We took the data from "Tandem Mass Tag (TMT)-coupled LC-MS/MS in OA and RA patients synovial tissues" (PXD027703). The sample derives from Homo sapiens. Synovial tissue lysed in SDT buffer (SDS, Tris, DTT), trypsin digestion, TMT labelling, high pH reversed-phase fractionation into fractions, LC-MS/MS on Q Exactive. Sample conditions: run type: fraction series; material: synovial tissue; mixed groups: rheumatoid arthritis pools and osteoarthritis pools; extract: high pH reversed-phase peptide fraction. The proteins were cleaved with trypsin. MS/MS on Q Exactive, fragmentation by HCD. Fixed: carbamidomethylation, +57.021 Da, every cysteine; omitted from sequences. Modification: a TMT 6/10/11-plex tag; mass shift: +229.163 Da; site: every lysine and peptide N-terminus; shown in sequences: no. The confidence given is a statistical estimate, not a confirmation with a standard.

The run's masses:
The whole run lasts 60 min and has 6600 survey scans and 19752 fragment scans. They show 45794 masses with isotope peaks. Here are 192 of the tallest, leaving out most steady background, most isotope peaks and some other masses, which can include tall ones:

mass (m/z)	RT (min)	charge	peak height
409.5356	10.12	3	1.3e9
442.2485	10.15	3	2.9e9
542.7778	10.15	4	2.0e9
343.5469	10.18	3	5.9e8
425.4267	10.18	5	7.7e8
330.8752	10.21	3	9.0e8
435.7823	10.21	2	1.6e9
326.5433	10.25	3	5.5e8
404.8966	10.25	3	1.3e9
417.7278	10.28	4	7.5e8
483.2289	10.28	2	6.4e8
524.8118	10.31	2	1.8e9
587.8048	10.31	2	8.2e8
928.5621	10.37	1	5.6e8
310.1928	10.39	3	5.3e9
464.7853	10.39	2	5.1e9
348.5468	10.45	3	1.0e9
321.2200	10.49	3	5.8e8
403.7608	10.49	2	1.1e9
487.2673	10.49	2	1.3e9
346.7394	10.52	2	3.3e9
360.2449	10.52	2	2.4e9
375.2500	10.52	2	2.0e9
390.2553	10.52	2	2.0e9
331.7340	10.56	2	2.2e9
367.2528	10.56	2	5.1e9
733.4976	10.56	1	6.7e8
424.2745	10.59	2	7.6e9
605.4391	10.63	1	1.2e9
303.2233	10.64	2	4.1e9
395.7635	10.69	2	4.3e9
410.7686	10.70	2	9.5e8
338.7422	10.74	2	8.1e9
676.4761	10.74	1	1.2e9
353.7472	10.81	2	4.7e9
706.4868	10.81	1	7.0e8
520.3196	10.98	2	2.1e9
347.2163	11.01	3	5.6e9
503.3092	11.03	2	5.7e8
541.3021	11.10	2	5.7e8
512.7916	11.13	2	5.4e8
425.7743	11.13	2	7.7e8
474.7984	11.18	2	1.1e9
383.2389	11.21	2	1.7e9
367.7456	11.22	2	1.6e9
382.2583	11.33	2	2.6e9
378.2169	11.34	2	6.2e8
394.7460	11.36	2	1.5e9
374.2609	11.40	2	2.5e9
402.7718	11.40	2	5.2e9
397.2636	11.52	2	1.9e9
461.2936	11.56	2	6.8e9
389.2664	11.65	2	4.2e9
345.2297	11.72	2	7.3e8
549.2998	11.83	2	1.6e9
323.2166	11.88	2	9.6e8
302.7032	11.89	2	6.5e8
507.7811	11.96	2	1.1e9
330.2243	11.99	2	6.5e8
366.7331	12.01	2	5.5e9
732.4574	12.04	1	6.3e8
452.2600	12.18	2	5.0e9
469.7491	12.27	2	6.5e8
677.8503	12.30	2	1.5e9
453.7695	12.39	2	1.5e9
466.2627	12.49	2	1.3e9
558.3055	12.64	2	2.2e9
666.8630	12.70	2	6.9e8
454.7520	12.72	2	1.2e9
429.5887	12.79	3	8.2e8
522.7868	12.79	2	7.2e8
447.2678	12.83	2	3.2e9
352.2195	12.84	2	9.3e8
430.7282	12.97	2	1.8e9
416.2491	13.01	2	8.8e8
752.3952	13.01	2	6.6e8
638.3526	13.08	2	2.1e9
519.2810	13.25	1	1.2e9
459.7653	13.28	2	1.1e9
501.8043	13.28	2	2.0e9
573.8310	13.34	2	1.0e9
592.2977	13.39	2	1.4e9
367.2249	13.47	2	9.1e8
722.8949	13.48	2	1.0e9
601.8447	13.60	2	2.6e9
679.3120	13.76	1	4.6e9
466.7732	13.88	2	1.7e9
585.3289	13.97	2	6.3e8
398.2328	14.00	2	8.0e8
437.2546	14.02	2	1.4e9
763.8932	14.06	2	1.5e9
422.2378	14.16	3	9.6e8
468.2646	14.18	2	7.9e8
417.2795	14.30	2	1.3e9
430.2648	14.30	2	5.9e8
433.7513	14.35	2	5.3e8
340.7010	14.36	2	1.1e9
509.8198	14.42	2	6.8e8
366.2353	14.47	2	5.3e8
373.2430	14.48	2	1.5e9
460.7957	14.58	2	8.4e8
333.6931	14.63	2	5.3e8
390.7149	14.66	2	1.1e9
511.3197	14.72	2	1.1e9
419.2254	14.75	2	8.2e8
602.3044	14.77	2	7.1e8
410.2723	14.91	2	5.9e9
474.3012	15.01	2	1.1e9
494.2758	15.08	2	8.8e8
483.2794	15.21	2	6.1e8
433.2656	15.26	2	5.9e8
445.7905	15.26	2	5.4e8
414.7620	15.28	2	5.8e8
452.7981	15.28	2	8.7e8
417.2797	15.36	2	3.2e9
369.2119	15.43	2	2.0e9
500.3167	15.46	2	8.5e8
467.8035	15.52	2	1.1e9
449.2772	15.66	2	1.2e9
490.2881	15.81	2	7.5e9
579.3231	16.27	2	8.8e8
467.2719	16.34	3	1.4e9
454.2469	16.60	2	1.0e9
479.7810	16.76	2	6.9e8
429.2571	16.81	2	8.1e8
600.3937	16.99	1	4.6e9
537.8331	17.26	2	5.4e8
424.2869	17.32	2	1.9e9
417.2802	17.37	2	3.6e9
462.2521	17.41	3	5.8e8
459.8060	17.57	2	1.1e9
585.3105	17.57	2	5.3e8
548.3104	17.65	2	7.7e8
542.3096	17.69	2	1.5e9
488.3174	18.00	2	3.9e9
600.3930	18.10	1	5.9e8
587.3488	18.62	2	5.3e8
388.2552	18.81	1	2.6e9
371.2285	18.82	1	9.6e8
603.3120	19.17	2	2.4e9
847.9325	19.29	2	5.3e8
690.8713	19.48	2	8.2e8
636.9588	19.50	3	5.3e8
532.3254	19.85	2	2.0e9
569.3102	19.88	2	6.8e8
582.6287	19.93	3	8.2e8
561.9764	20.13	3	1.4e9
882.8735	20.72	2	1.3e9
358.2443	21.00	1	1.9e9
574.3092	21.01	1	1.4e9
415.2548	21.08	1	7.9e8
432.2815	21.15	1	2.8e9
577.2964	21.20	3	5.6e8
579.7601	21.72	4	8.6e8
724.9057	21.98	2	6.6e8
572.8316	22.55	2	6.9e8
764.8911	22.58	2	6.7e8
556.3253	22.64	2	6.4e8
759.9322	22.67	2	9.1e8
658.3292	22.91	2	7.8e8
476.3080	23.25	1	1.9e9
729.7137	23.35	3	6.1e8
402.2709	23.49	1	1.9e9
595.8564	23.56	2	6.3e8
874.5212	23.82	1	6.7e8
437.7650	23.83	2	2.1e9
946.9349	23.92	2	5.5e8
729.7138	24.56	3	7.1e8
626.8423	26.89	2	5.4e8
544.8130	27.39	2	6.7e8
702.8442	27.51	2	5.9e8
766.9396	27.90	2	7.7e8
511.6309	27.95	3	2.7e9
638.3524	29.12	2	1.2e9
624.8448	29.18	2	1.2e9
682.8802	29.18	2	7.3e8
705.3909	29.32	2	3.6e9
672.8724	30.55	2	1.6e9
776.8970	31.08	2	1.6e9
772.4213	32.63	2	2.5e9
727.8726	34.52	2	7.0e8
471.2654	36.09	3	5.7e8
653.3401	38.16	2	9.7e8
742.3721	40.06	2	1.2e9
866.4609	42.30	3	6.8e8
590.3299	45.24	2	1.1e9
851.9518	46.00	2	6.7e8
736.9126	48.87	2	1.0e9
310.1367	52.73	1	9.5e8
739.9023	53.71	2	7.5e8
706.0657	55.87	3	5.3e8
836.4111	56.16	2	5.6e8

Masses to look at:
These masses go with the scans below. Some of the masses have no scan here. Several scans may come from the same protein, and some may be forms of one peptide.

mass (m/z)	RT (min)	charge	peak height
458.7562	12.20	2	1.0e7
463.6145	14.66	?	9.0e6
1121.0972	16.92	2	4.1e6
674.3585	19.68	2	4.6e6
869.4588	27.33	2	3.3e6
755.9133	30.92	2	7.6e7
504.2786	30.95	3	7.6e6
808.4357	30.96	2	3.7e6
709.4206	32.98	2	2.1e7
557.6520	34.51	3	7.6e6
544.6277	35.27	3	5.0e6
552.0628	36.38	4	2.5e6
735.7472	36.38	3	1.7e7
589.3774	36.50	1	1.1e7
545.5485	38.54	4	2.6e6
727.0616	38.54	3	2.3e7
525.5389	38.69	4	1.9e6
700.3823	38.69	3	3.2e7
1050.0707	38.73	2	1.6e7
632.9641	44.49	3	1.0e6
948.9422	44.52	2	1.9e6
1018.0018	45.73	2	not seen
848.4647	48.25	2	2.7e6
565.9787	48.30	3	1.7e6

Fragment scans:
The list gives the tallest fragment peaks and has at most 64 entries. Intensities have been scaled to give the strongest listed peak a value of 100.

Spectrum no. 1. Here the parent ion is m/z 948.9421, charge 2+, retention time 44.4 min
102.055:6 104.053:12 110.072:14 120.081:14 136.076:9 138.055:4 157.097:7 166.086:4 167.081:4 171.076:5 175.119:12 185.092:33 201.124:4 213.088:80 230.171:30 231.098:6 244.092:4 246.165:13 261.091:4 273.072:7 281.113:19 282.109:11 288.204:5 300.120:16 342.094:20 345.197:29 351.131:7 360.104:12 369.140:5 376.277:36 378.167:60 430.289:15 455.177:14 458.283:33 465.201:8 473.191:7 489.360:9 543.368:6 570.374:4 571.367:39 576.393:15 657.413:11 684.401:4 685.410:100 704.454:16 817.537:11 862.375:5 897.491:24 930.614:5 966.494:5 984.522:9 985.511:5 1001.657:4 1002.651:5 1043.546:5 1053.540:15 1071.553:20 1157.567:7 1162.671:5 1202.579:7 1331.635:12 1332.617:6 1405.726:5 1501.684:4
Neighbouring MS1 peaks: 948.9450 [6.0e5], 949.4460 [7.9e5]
Proposed sequence: DILNPDSSMETSPDF
Confidence: 99%
Lower-ranked matches: nothing close
Source protein: Gamma-interferon-inducible protein 16 (IFI16, Q16666)
Marked peaks: 102.055 is imm. E, 104.053 is imm. M, 120.081 is imm. F, 157.097 is internal-SP-CO, 166.086 is y1, 167.081 is internal-SP-H2O, 185.092 is internal-SP, 213.088 is internal-PD, 230.171 is tag ion, 231.098 is internal-ET, 261.091 is internal-ME, 281.113 is y2, 282.109 is internal-PDS-H2O, 300.120 is internal-PDS, 345.197 is b1, 378.167 is y3, 430.289 is a2, 458.283 is b2, 465.201 is y4, 543.368 is a3, 571.367 is b3, 657.413 is a4, 685.410 is b4, 897.491 is b6, 984.522 is b7, 1053.540 is b8-H2O, 1071.553 is b8, 1331.635 is b10

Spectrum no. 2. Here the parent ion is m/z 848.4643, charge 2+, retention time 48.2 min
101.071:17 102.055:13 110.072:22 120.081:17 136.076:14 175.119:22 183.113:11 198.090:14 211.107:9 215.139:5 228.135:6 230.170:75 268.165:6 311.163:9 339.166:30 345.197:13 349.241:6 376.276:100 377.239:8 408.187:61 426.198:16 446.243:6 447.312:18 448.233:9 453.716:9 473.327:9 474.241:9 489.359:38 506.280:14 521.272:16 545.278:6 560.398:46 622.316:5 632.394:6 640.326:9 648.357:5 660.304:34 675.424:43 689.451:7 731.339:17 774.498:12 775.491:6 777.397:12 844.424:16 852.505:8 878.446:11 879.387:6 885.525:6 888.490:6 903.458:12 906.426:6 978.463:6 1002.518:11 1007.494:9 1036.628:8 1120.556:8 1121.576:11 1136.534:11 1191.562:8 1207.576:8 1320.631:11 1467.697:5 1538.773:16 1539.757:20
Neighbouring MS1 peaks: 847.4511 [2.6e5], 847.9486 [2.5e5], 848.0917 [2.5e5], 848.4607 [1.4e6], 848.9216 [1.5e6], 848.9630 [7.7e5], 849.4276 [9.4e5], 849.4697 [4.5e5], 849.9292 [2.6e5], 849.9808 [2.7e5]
Proposed sequence: DEADALYEALK
Confidence: 99%
Lower-ranked matches: nothing close
Source protein: Apolipoprotein L3 (APOL3, O95236)
Marked peaks: 102.055 is imm. E, 136.076 is imm. Y, 230.170 is tag ion, 345.197 is b1, 376.276 is y1, 446.243 is a2, 474.241 is b2, 489.359 is y2, 545.278 is b3, 560.398 is y3, 660.304 is b4, 689.451 is y4, 731.339 is b5, 844.424 is b6, 852.505 is y5, 1007.494 is b7, 1036.628 is y7, 1136.534 is b8, 1207.576 is b9
Likely interfering peptide: FEAAETLEEAAMR [z=2] - 175.119 is y1, 448.233 is y4, 506.280 is b2, 648.357 is b4, 777.397 is b5, 878.446 is b6

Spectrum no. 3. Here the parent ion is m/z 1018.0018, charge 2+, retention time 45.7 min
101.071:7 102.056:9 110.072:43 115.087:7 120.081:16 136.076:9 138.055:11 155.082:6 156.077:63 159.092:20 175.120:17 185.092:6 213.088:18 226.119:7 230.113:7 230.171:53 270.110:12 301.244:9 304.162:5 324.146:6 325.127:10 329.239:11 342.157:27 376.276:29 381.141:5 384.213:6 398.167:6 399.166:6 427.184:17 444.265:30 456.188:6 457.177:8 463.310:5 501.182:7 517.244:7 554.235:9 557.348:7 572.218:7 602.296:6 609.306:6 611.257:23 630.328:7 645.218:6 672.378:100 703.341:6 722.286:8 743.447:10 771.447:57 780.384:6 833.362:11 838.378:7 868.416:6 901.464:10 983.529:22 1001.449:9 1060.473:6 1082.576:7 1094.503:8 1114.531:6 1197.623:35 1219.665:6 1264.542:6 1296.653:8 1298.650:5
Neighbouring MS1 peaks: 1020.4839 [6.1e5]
Proposed sequence: VDIDVPDVDVQGPDWH
Confidence: 99%
Lower-ranked matches: nothing close
Source protein: Neuroblast differentiation-associated protein AHNAK (AHNAK, Q09666)
Marked peaks: 101.071 is imm. Q, 110.072 is imm. H, 155.082 is internal-GP, 156.077 is y1, 159.092 is imm. W, 185.092 is internal-PD-CO, 213.088 is internal-PD, 230.171 is tag ion, 270.110 is internal-GPD, 301.244 is a1, 324.146 is y2-H2O, 329.239 is b1, 342.157 is y2, 398.167 is internal-QGPD, 399.166 is internal-PDW, 427.184 is internal-DVPD, 444.265 is b2, 456.188 is internal-GPDW, 457.177 is y3, 554.235 is y4, 557.348 is b3, 611.257 is y5, 672.378 is b4, 722.286 is y6-NH3, 743.447 is a5, 771.447 is b5, 838.378 is y7, 983.529 is b7, 1082.576 is b8, 1197.623 is b9, 1264.542 is y11

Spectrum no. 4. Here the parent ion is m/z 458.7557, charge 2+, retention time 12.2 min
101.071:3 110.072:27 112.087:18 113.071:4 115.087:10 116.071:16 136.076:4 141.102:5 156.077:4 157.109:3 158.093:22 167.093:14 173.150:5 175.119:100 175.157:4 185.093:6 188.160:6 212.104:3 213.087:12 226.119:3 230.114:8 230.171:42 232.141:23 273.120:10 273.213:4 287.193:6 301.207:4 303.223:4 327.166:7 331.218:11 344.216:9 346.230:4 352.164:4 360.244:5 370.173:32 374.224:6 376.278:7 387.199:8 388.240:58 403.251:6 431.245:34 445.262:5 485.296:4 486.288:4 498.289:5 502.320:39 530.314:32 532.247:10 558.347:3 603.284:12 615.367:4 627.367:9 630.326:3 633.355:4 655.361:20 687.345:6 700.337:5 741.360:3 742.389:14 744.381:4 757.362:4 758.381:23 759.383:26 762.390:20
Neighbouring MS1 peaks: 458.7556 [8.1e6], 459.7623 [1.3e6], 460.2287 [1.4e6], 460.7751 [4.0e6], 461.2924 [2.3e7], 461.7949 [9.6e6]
Proposed sequence: GSGVPDR
Confidence: 99%
Lower-ranked matches: nothing close
Source protein: Immunoglobulin lambda variable 4-60 (IGLV4-60, A0A075B6I1)
Marked peaks: 112.087 is imm. R-NH3, 157.109 is y1-H2O, 158.093 is y1-NH3, 175.119 is y1, 230.171 is tag ion, 273.120 is y2-NH3, 287.193 is b1, 346.230 is a2, 370.173 is y3-NH3, 374.224 is b2, 387.199 is y3, 403.251 is a3, 431.245 is b3, 502.320 is a4, 530.314 is b4, 627.367 is b5, 630.326 is y6, 742.389 is b6

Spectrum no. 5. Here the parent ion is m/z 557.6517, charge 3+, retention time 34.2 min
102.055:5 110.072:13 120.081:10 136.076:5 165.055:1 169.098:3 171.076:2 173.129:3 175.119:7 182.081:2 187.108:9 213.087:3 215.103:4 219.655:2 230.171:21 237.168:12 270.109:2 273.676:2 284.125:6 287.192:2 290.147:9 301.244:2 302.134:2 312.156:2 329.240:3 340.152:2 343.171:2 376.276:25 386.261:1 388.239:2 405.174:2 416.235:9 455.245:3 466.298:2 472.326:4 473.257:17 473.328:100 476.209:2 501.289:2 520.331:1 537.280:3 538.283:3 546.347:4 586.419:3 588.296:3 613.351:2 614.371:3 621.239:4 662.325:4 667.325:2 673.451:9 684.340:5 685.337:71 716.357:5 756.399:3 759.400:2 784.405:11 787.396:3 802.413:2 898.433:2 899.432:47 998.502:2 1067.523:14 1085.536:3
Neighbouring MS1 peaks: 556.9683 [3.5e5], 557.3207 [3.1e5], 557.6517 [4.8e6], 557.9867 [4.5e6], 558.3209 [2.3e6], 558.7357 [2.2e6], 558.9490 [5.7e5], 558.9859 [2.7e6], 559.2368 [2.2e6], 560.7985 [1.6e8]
Proposed sequence: GEGPDVDVSLPK
Confidence: 99%
Lower-ranked matches: nothing close
Source protein: Neuroblast differentiation-associated protein AHNAK (AHNAK, Q09666)
Marked peaks: 102.055 is imm. E, 169.098 is internal-VS-H2O, 187.108 is internal-VS, 213.087 is internal-PD, 215.103 is internal-DV, 230.171 is tag ion, 237.168 is y2²⁺, 270.109 is internal-GPD, 284.125 is internal-EGP, 287.192 is b1, 302.134 is internal-DVS, 312.156 is internal-PDV, 376.276 is y1, 388.239 is a2, 416.235 is b2, 455.245 is b3-H2O, 473.257 is b3, 473.328 is y2, 586.419 is y3, 667.325 is b5-H2O, 673.451 is y4, 685.337 is b5, 784.405 is b6, 899.432 is b7, 998.502 is b8, 1067.523 is b9-H2O, 1085.536 is b9

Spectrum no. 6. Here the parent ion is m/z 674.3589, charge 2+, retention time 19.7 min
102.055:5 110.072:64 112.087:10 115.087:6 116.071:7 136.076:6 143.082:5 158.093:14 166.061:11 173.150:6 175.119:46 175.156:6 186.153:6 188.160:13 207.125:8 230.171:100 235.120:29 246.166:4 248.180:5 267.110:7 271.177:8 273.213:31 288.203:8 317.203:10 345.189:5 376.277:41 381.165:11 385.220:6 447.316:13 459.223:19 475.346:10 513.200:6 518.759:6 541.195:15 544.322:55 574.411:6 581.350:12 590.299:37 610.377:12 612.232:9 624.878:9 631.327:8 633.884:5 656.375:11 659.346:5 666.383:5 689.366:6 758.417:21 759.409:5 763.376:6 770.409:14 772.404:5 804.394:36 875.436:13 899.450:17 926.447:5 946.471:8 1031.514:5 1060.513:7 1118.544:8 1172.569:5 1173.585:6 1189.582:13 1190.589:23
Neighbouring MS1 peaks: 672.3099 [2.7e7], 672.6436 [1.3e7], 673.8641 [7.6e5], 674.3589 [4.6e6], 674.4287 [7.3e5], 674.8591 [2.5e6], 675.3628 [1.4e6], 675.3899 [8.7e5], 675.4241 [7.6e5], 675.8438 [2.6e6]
Proposed sequence: SGTDVDAANLR
Confidence: 99%
Lower-ranked matches: nothing close
Source protein: Caspase-3 (CASP3, P42574)
Marked peaks: 112.087 is imm. R-NH3, 158.093 is y1-NH3, 175.119 is y1, 230.171 is tag ion, 271.177 is y2-NH3, 288.203 is y2, 317.203 is b1, 385.220 is y3-NH3, 544.322 is y5, 590.299 is b4, 659.346 is y6, 689.366 is b5, 758.417 is y7, 804.394 is b6, 875.436 is b7, 946.471 is b8, 1031.514 is y10, 1060.513 is b9

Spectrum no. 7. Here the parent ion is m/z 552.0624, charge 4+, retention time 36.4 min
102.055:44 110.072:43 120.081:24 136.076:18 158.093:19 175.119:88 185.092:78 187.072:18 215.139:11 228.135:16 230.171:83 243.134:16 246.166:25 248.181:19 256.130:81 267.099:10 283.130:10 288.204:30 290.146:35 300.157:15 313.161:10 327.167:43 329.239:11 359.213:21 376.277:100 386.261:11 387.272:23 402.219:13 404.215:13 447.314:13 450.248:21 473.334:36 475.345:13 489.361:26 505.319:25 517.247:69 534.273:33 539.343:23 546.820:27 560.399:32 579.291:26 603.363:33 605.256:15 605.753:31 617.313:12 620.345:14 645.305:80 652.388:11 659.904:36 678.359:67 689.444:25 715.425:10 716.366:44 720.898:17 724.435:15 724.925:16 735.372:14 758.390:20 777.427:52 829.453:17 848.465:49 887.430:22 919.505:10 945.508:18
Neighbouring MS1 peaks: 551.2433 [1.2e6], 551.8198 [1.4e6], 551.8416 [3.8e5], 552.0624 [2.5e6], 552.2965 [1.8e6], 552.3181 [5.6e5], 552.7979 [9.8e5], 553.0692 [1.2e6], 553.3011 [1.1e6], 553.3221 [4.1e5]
Proposed sequence: GDDQLELIKDDEK
Confidence: 99%
Lower-ranked matches: nothing close
Source protein: Heterogeneous nuclear ribonucleoproteins C1/C2 (HNRNPC, P07910) (or a close relative)
Marked peaks: 102.055 is imm. E, 230.171 is tag ion, 376.277 is y1, 402.219 is b2, 505.319 is y2, 517.247 is b3, 546.820 is y5²⁺, 603.363 is y6²⁺, 617.313 is a4, 620.345 is y3, 645.305 is b4, 659.904 is y7²⁺, 715.425 is y8-H2O²⁺, 735.372 is y4, 758.390 is b5, 887.430 is b6

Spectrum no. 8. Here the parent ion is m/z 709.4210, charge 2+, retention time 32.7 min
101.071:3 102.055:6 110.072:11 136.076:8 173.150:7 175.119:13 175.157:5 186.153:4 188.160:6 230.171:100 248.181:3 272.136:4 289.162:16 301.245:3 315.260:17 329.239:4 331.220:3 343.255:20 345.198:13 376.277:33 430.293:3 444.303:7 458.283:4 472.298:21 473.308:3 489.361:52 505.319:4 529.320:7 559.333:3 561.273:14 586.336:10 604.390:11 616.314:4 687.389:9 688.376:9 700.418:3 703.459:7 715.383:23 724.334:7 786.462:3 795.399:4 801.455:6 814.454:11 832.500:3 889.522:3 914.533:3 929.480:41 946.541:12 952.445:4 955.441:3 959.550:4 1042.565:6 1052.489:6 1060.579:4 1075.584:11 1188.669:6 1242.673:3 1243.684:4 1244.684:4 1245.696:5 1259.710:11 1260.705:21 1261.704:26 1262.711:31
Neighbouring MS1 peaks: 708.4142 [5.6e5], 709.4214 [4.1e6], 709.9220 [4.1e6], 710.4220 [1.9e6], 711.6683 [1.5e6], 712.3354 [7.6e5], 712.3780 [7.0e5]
Proposed sequence: LEGGEVDLK
Confidence: 99%
Lower-ranked matches: nothing close
Source protein: Neuroblast differentiation-associated protein AHNAK (AHNAK, Q09666)
Marked peaks: 102.055 is imm. E, 230.171 is tag ion, 315.260 is a1, 343.255 is b1, 376.277 is y1, 444.303 is a2, 472.298 is b2, 489.361 is y2, 529.320 is b3, 586.336 is b4, 604.390 is y3, 687.389 is a5, 700.418 is p-H2O²⁺, 703.459 is y4, 715.383 is b5, 786.462 is a6, 814.454 is b6, 832.500 is y5, 889.522 is y6, 929.480 is b7, 946.541 is y7, 1042.565 is b8, 1075.584 is y8

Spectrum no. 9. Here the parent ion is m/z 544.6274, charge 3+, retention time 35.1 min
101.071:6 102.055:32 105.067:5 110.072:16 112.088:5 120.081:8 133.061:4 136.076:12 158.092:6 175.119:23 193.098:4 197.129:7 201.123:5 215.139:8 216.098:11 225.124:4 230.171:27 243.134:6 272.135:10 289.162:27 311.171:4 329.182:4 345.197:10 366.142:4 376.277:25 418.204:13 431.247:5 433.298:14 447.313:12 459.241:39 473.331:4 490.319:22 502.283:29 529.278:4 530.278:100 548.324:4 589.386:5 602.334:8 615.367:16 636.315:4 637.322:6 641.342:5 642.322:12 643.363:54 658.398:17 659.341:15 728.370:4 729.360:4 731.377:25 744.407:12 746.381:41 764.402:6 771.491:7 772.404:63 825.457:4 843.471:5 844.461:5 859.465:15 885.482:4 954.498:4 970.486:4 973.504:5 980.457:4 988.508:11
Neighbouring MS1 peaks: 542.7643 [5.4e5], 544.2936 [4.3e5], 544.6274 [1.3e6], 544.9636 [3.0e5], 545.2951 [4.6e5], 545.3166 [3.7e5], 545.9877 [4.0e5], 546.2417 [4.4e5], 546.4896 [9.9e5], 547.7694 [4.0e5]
Proposed sequence: DNALELSQLENR via the M+1 peak
Confidence: 99%
Lower-ranked matches: nothing close
Source protein: Angiopoietin-related protein 2 (ANGPTL2, Q9UKU9)
Marked peaks: 101.071 is imm. Q, 102.055 is imm. E, 112.088 is imm. R-NH3, 158.092 is y1-NH3, 175.119 is y1, 201.123 is internal-LS, 215.139 is internal-LE-CO, 216.098 is internal-SQ, 225.124 is internal-LE-H2O, 230.171 is tag ion, 243.134 is internal-LE, 272.135 is y2-NH3, 289.162 is y2, 311.171 is internal-LSQ-H2O, 329.182 is internal-LSQ, 345.197 is b1, 418.204 is y3, 431.247 is a2, 459.241 is b2, 502.283 is a3, 530.278 is b3, 615.367 is a4, 641.342 is y5-H2O, 642.322 is y5-NH3, 643.363 is b4, 728.370 is y6-H2O, 729.360 is y6-NH3, 744.407 is a5, 746.381 is y6, 772.404 is b5, 859.465 is y7, 885.482 is b6, 988.508 is y8

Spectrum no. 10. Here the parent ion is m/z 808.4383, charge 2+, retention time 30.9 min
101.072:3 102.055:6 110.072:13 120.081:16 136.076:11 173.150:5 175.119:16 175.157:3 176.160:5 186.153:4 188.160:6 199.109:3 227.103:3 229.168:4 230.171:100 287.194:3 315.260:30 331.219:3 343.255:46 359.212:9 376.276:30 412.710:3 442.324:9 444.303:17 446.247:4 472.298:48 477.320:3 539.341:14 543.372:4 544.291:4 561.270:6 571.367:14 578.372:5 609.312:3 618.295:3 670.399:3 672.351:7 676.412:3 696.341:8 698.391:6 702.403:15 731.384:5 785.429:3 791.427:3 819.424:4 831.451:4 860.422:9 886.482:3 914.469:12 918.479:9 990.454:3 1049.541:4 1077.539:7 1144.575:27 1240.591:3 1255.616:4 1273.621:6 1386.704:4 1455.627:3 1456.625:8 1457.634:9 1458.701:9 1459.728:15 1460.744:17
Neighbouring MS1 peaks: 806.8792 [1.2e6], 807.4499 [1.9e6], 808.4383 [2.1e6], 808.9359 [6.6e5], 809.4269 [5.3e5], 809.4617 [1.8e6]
Proposed sequence: LEPESEYYK
Confidence: 99%
Lower-ranked matches: nothing close
Source protein: Angiopoietin-related protein 2 (ANGPTL2, Q9UKU9)
Marked peaks: 102.055 is imm. E, 136.076 is imm. Y, 199.109 is internal-EP-CO, 227.103 is internal-EP, 230.171 is tag ion, 315.260 is a1, 343.255 is b1, 376.276 is y1, 444.303 is a2, 472.298 is b2, 539.341 is y2, 670.399 is a4, 698.391 is b4, 702.403 is y3, 785.429 is b5, 831.451 is y4, 914.469 is b6, 918.479 is y5, 1049.541 is a7, 1077.539 is b7, 1144.575 is y7, 1240.591 is b8, 1255.616 is y8-H2O, 1273.621 is y8

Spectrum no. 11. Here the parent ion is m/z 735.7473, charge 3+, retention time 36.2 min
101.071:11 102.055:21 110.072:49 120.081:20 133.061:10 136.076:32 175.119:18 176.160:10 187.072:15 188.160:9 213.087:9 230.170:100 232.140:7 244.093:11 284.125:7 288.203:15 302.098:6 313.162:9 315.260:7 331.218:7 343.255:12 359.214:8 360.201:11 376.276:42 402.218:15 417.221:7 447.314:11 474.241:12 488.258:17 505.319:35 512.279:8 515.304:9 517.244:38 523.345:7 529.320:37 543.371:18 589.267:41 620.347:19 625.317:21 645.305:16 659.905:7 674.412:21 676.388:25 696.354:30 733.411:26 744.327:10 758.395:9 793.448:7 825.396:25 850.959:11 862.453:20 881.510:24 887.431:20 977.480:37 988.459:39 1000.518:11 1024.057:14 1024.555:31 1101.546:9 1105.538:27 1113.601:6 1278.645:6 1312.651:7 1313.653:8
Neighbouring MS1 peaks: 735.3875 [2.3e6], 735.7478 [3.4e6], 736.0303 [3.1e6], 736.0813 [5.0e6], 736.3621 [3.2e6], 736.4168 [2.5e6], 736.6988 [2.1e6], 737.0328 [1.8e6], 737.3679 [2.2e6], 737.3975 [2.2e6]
The same neutral mass as scan 7, at another charge and at about the same time. Recurring here: that scan's b3, b4, b5, b6, y1, y2, y3 and y7²⁺.
Proposed sequence: GDDQLELIKDDEK
Confidence: 99%
Lower-ranked matches: nothing close
Source protein: Heterogeneous nuclear ribonucleoproteins C1/C2 (HNRNPC, P07910) (or a close relative)
Marked peaks: 101.071 is imm. Q, 102.055 is imm. E, 230.170 is tag ion, 376.276 is y1, 402.218 is b2, 505.319 is y2, 517.244 is b3, 620.347 is y3, 645.305 is b4, 659.905 is y7²⁺, 758.395 is b5, 793.448 is b10²⁺, 850.959 is b11²⁺, 887.431 is b6, 1000.518 is b7, 1113.601 is b8

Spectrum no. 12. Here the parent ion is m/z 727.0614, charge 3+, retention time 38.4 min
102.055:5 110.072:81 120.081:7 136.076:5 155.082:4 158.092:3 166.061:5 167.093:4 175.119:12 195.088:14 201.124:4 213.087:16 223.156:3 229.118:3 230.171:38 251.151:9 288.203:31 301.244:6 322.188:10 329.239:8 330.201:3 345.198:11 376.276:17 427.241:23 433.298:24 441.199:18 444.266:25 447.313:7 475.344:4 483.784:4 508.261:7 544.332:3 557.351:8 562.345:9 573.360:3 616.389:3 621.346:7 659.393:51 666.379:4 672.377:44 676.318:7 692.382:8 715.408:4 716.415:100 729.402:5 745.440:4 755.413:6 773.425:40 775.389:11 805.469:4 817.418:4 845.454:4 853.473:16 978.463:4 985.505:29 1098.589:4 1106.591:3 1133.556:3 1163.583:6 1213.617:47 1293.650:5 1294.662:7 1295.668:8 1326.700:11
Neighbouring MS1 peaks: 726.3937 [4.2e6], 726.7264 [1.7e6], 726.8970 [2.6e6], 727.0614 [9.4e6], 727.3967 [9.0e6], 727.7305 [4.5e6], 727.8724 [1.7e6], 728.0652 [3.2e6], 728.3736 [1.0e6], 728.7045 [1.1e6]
Proposed sequence: VDIDTPDIDIHGPEGK
Confidence: 99%
Lower-ranked matches: nothing close
Source protein: Neuroblast differentiation-associated protein AHNAK (AHNAK, Q09666)
Marked peaks: 102.055 is imm. E, 110.072 is imm. H, 155.082 is internal-GP, 167.093 is internal-HG-CO, 195.088 is internal-HG, 201.124 is internal-DI-CO, 213.087 is internal-PD, 223.156 is internal-IH-CO, 229.118 is internal-DI, 230.171 is tag ion, 251.151 is internal-IH, 301.244 is a1, 329.239 is b1, 330.201 is y4²⁺, 376.276 is y1, 427.241 is y6²⁺, 433.298 is y2, 441.199 is internal-PDID, 444.266 is b2, 483.784 is y7²⁺, 544.332 is y3-H2O, 557.351 is b3, 562.345 is y3, 659.393 is y4, 672.377 is b4, 716.415 is y5, 755.413 is b5-H2O, 773.425 is b5, 853.473 is y6, 985.505 is b7, 1098.589 is b8, 1213.617 is b9, 1326.700 is b10

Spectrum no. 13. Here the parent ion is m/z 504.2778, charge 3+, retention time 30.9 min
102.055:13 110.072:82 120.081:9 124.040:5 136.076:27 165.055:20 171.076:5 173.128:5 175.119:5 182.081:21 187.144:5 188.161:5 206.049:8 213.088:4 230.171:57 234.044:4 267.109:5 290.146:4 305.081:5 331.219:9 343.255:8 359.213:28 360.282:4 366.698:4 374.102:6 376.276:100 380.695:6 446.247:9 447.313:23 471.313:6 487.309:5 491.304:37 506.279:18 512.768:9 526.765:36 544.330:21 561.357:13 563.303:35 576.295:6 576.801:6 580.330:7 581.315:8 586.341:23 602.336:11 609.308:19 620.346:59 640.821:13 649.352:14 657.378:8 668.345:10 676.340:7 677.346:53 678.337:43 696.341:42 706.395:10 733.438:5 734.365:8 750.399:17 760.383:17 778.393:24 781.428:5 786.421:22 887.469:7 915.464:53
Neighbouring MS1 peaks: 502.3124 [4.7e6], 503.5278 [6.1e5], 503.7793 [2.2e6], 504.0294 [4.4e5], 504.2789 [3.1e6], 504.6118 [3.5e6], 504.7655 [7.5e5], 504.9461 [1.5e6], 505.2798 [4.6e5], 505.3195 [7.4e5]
Proposed sequence: EFGNTLEDK
Confidence: 99%
Lower-ranked matches: nothing close
Source protein: Apolipoprotein C-I (APOC1, P02654)
Marked peaks: 102.055 is imm. E, 120.081 is imm. F, 230.171 is tag ion, 331.219 is a1, 359.213 is b1, 376.276 is y1, 491.304 is y2, 506.279 is b2, 563.303 is b3, 602.336 is y3-H2O, 620.346 is y3, 649.352 is a4, 677.346 is b4, 750.399 is a5, 760.383 is b5-H2O, 778.393 is b5

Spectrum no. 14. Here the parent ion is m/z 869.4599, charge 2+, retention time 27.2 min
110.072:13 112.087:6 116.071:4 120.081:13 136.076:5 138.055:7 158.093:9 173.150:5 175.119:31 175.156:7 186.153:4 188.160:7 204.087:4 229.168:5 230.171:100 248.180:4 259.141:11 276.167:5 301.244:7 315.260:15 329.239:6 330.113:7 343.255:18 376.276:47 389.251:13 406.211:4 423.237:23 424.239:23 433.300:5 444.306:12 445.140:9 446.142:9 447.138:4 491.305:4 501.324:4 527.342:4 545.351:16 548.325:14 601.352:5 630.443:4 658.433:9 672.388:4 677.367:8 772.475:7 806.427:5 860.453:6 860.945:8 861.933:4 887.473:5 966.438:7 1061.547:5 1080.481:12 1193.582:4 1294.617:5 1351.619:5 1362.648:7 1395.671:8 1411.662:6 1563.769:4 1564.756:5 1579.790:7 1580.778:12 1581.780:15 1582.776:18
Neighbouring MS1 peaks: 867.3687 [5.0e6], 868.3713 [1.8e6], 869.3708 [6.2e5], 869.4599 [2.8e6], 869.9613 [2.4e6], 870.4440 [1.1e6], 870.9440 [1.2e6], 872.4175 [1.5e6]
Proposed sequence: LTTINCEEGDK
Confidence: 99%
Lower-ranked matches: nothing close
Source protein: Gamma-interferon-inducible protein 16 (IFI16, Q16666)
Marked peaks: 230.171 is tag ion, 315.260 is a1, 343.255 is b1, 376.276 is y1, 444.306 is b2, 491.305 is y2, 527.342 is b3-H2O, 545.351 is b3, 548.325 is y3, 630.443 is a4, 658.433 is b4, 677.367 is y4, 772.475 is b5, 860.453 is p-H2O²⁺, 860.945 is p-NH3²⁺, 966.438 is y6, 1061.547 is b7, 1080.481 is y7, 1193.582 is y8, 1294.617 is y9, 1362.648 is b10, 1395.671 is y10

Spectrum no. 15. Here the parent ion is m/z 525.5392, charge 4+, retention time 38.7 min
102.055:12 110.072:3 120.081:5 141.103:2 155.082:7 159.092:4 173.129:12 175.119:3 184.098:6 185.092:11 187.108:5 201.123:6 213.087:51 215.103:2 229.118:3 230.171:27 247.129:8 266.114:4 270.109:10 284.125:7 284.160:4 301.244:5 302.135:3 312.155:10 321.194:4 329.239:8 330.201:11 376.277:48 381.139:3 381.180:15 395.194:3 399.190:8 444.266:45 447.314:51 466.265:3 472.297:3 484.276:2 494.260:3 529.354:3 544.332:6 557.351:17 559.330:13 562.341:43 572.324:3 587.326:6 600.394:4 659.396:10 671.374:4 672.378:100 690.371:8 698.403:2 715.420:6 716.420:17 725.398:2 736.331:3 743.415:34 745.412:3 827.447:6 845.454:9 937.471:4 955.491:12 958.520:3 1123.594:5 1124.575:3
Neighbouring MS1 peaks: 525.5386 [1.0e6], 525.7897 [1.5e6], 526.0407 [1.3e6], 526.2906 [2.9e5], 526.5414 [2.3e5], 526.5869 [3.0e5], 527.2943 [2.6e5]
Proposed sequence: VDIDAPDVSIEGPDAK
Confidence: 99%
Lower-ranked matches: nothing close
Source protein: Neuroblast differentiation-associated protein AHNAK (AHNAK, Q09666)
Marked peaks: 102.055 is imm. E, 155.082 is internal-GP, 173.129 is internal-SI-CO, 185.092 is internal-PD-CO, 187.108 is internal-VS, 201.123 is internal-SI, 213.087 is internal-PD, 215.103 is internal-DV, 229.118 is internal-DI, 230.171 is tag ion, 270.109 is internal-GPD, 284.125 is internal-DAP, 301.244 is a1, 302.135 is internal-DVS, 312.155 is internal-PDV, 321.194 is y4-H2O²⁺, 329.239 is b1, 330.201 is y4²⁺, 376.277 is y1, 399.190 is internal-PDVS, 444.266 is b2, 447.314 is y2, 529.354 is a3, 544.332 is y3-H2O, 557.351 is b3, 562.341 is y3, 659.396 is y4, 672.378 is b4, 698.403 is y5-H2O, 715.420 is a5, 716.420 is y5, 725.398 is b5-H2O, 743.415 is b5, 827.447 is y6-H2O, 845.454 is y6, 955.491 is b7, 1123.594 is b9-H2O

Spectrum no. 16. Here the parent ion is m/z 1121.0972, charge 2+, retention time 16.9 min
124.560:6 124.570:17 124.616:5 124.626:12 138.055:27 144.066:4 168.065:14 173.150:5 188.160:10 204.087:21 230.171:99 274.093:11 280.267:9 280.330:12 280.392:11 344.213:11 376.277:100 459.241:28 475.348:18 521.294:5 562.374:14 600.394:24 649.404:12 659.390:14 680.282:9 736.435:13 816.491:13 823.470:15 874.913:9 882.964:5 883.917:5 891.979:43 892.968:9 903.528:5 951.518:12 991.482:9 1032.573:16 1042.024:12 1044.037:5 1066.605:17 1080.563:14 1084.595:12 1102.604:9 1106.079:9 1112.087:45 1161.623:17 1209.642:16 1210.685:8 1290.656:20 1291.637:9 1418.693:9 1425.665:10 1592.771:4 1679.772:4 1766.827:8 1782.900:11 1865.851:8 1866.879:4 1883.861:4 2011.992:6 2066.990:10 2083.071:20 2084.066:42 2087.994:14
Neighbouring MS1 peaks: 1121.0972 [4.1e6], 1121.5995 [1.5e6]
Proposed sequence: NDKSEEEQSSSSVK
Confidence: 99%
Lower-ranked matches: nothing close
Source protein: Heterogeneous nuclear ribonucleoproteins C1/C2 (HNRNPC, P07910)
Marked peaks: 230.171 is tag ion, 344.213 is b1, 376.277 is y1, 459.241 is b2, 475.348 is y2, 562.374 is y3, 649.404 is y4, 736.435 is y5, 816.491 is b3, 823.470 is y6, 874.913 is b12-H2O²⁺, 882.964 is y12-H2O²⁺, 883.917 is b12²⁺, 891.979 is y12²⁺, 903.528 is b4, 951.518 is y7, 1032.573 is b5, 1080.563 is y8, 1112.087 is p-H2O²⁺, 1161.623 is b6, 1290.656 is b7, 1418.693 is b8, 1425.665 is y11, 1592.771 is b10, 1766.827 is b12

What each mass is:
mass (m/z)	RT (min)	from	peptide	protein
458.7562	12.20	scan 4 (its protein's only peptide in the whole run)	GSGVPDR	IGLV4-60 (rests on one peptide)
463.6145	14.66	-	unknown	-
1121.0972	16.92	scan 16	NDKSEEEQSSSSVK	HNRNPC
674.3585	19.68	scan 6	SGTDVDAANLR	CASP3
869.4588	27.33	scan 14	LTTINCEEGDK	IFI16
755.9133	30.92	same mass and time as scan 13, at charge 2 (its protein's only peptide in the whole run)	EFGNTLEDK	APOC1 (rests on one peptide)
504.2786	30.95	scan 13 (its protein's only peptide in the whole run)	EFGNTLEDK	APOC1 (rests on one peptide)
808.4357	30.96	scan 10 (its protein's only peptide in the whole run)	LEPESEYYK	ANGPTL2 (rests on one peptide)
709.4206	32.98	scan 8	LEGGEVDLK	AHNAK
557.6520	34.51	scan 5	GEGPDVDVSLPK	AHNAK
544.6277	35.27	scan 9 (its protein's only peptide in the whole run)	DNALELSQLENR via the M+1 peak	ANGPTL2 (rests on one peptide)
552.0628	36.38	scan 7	GDDQLELIKDDEK	HNRNPC (or a close relative)
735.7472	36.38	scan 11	GDDQLELIKDDEK	HNRNPC (or a close relative)
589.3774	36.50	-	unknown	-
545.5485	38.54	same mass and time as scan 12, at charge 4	VDIDTPDIDIHGPEGK	AHNAK
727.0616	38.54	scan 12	VDIDTPDIDIHGPEGK	AHNAK
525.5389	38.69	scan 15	VDIDAPDVSIEGPDAK	AHNAK
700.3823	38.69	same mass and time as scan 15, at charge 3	VDIDAPDVSIEGPDAK	AHNAK
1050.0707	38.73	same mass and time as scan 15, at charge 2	VDIDAPDVSIEGPDAK	AHNAK
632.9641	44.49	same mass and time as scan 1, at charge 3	DILNPDSSMETSPDF	IFI16
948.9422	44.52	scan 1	DILNPDSSMETSPDF	IFI16
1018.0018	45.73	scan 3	VDIDVPDVDVQGPDWH	AHNAK
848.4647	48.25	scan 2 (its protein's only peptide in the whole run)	DEADALYEALK	APOL3 (rests on one peptide)
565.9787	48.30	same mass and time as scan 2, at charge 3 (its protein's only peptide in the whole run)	DEADALYEALK	APOL3 (rests on one peptide)

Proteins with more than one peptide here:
- Scans 1 and 14: 2 peptides of Gamma-interferon-inducible protein 16 (IFI16, Q16666). These scans cover residues 722-732 and 769-783 of its 785 residues.
- Scans 3, 5, 8, 12 and 15: 5 peptides of Neuroblast differentiation-associated protein AHNAK (AHNAK, Q09666). These scans cover residues 4096-4111, 4170-4185, 4352-4367, 4795-4806 and 4937-4945 of its 5890 residues.
- Scans 7, 11 and 16: 2 peptides of Heterogeneous nuclear ribonucleoproteins C1/C2 (HNRNPC, P07910). These scans cover residues 230-243 and 276-288 of its 306 residues. 1 of the peptides could also come from a close relative.
- Scans 9 and 10: 2 peptides of Angiopoietin-related protein 2 (ANGPTL2, Q9UKU9). These scans cover residues 150-161 and 386-394 of its 493 residues.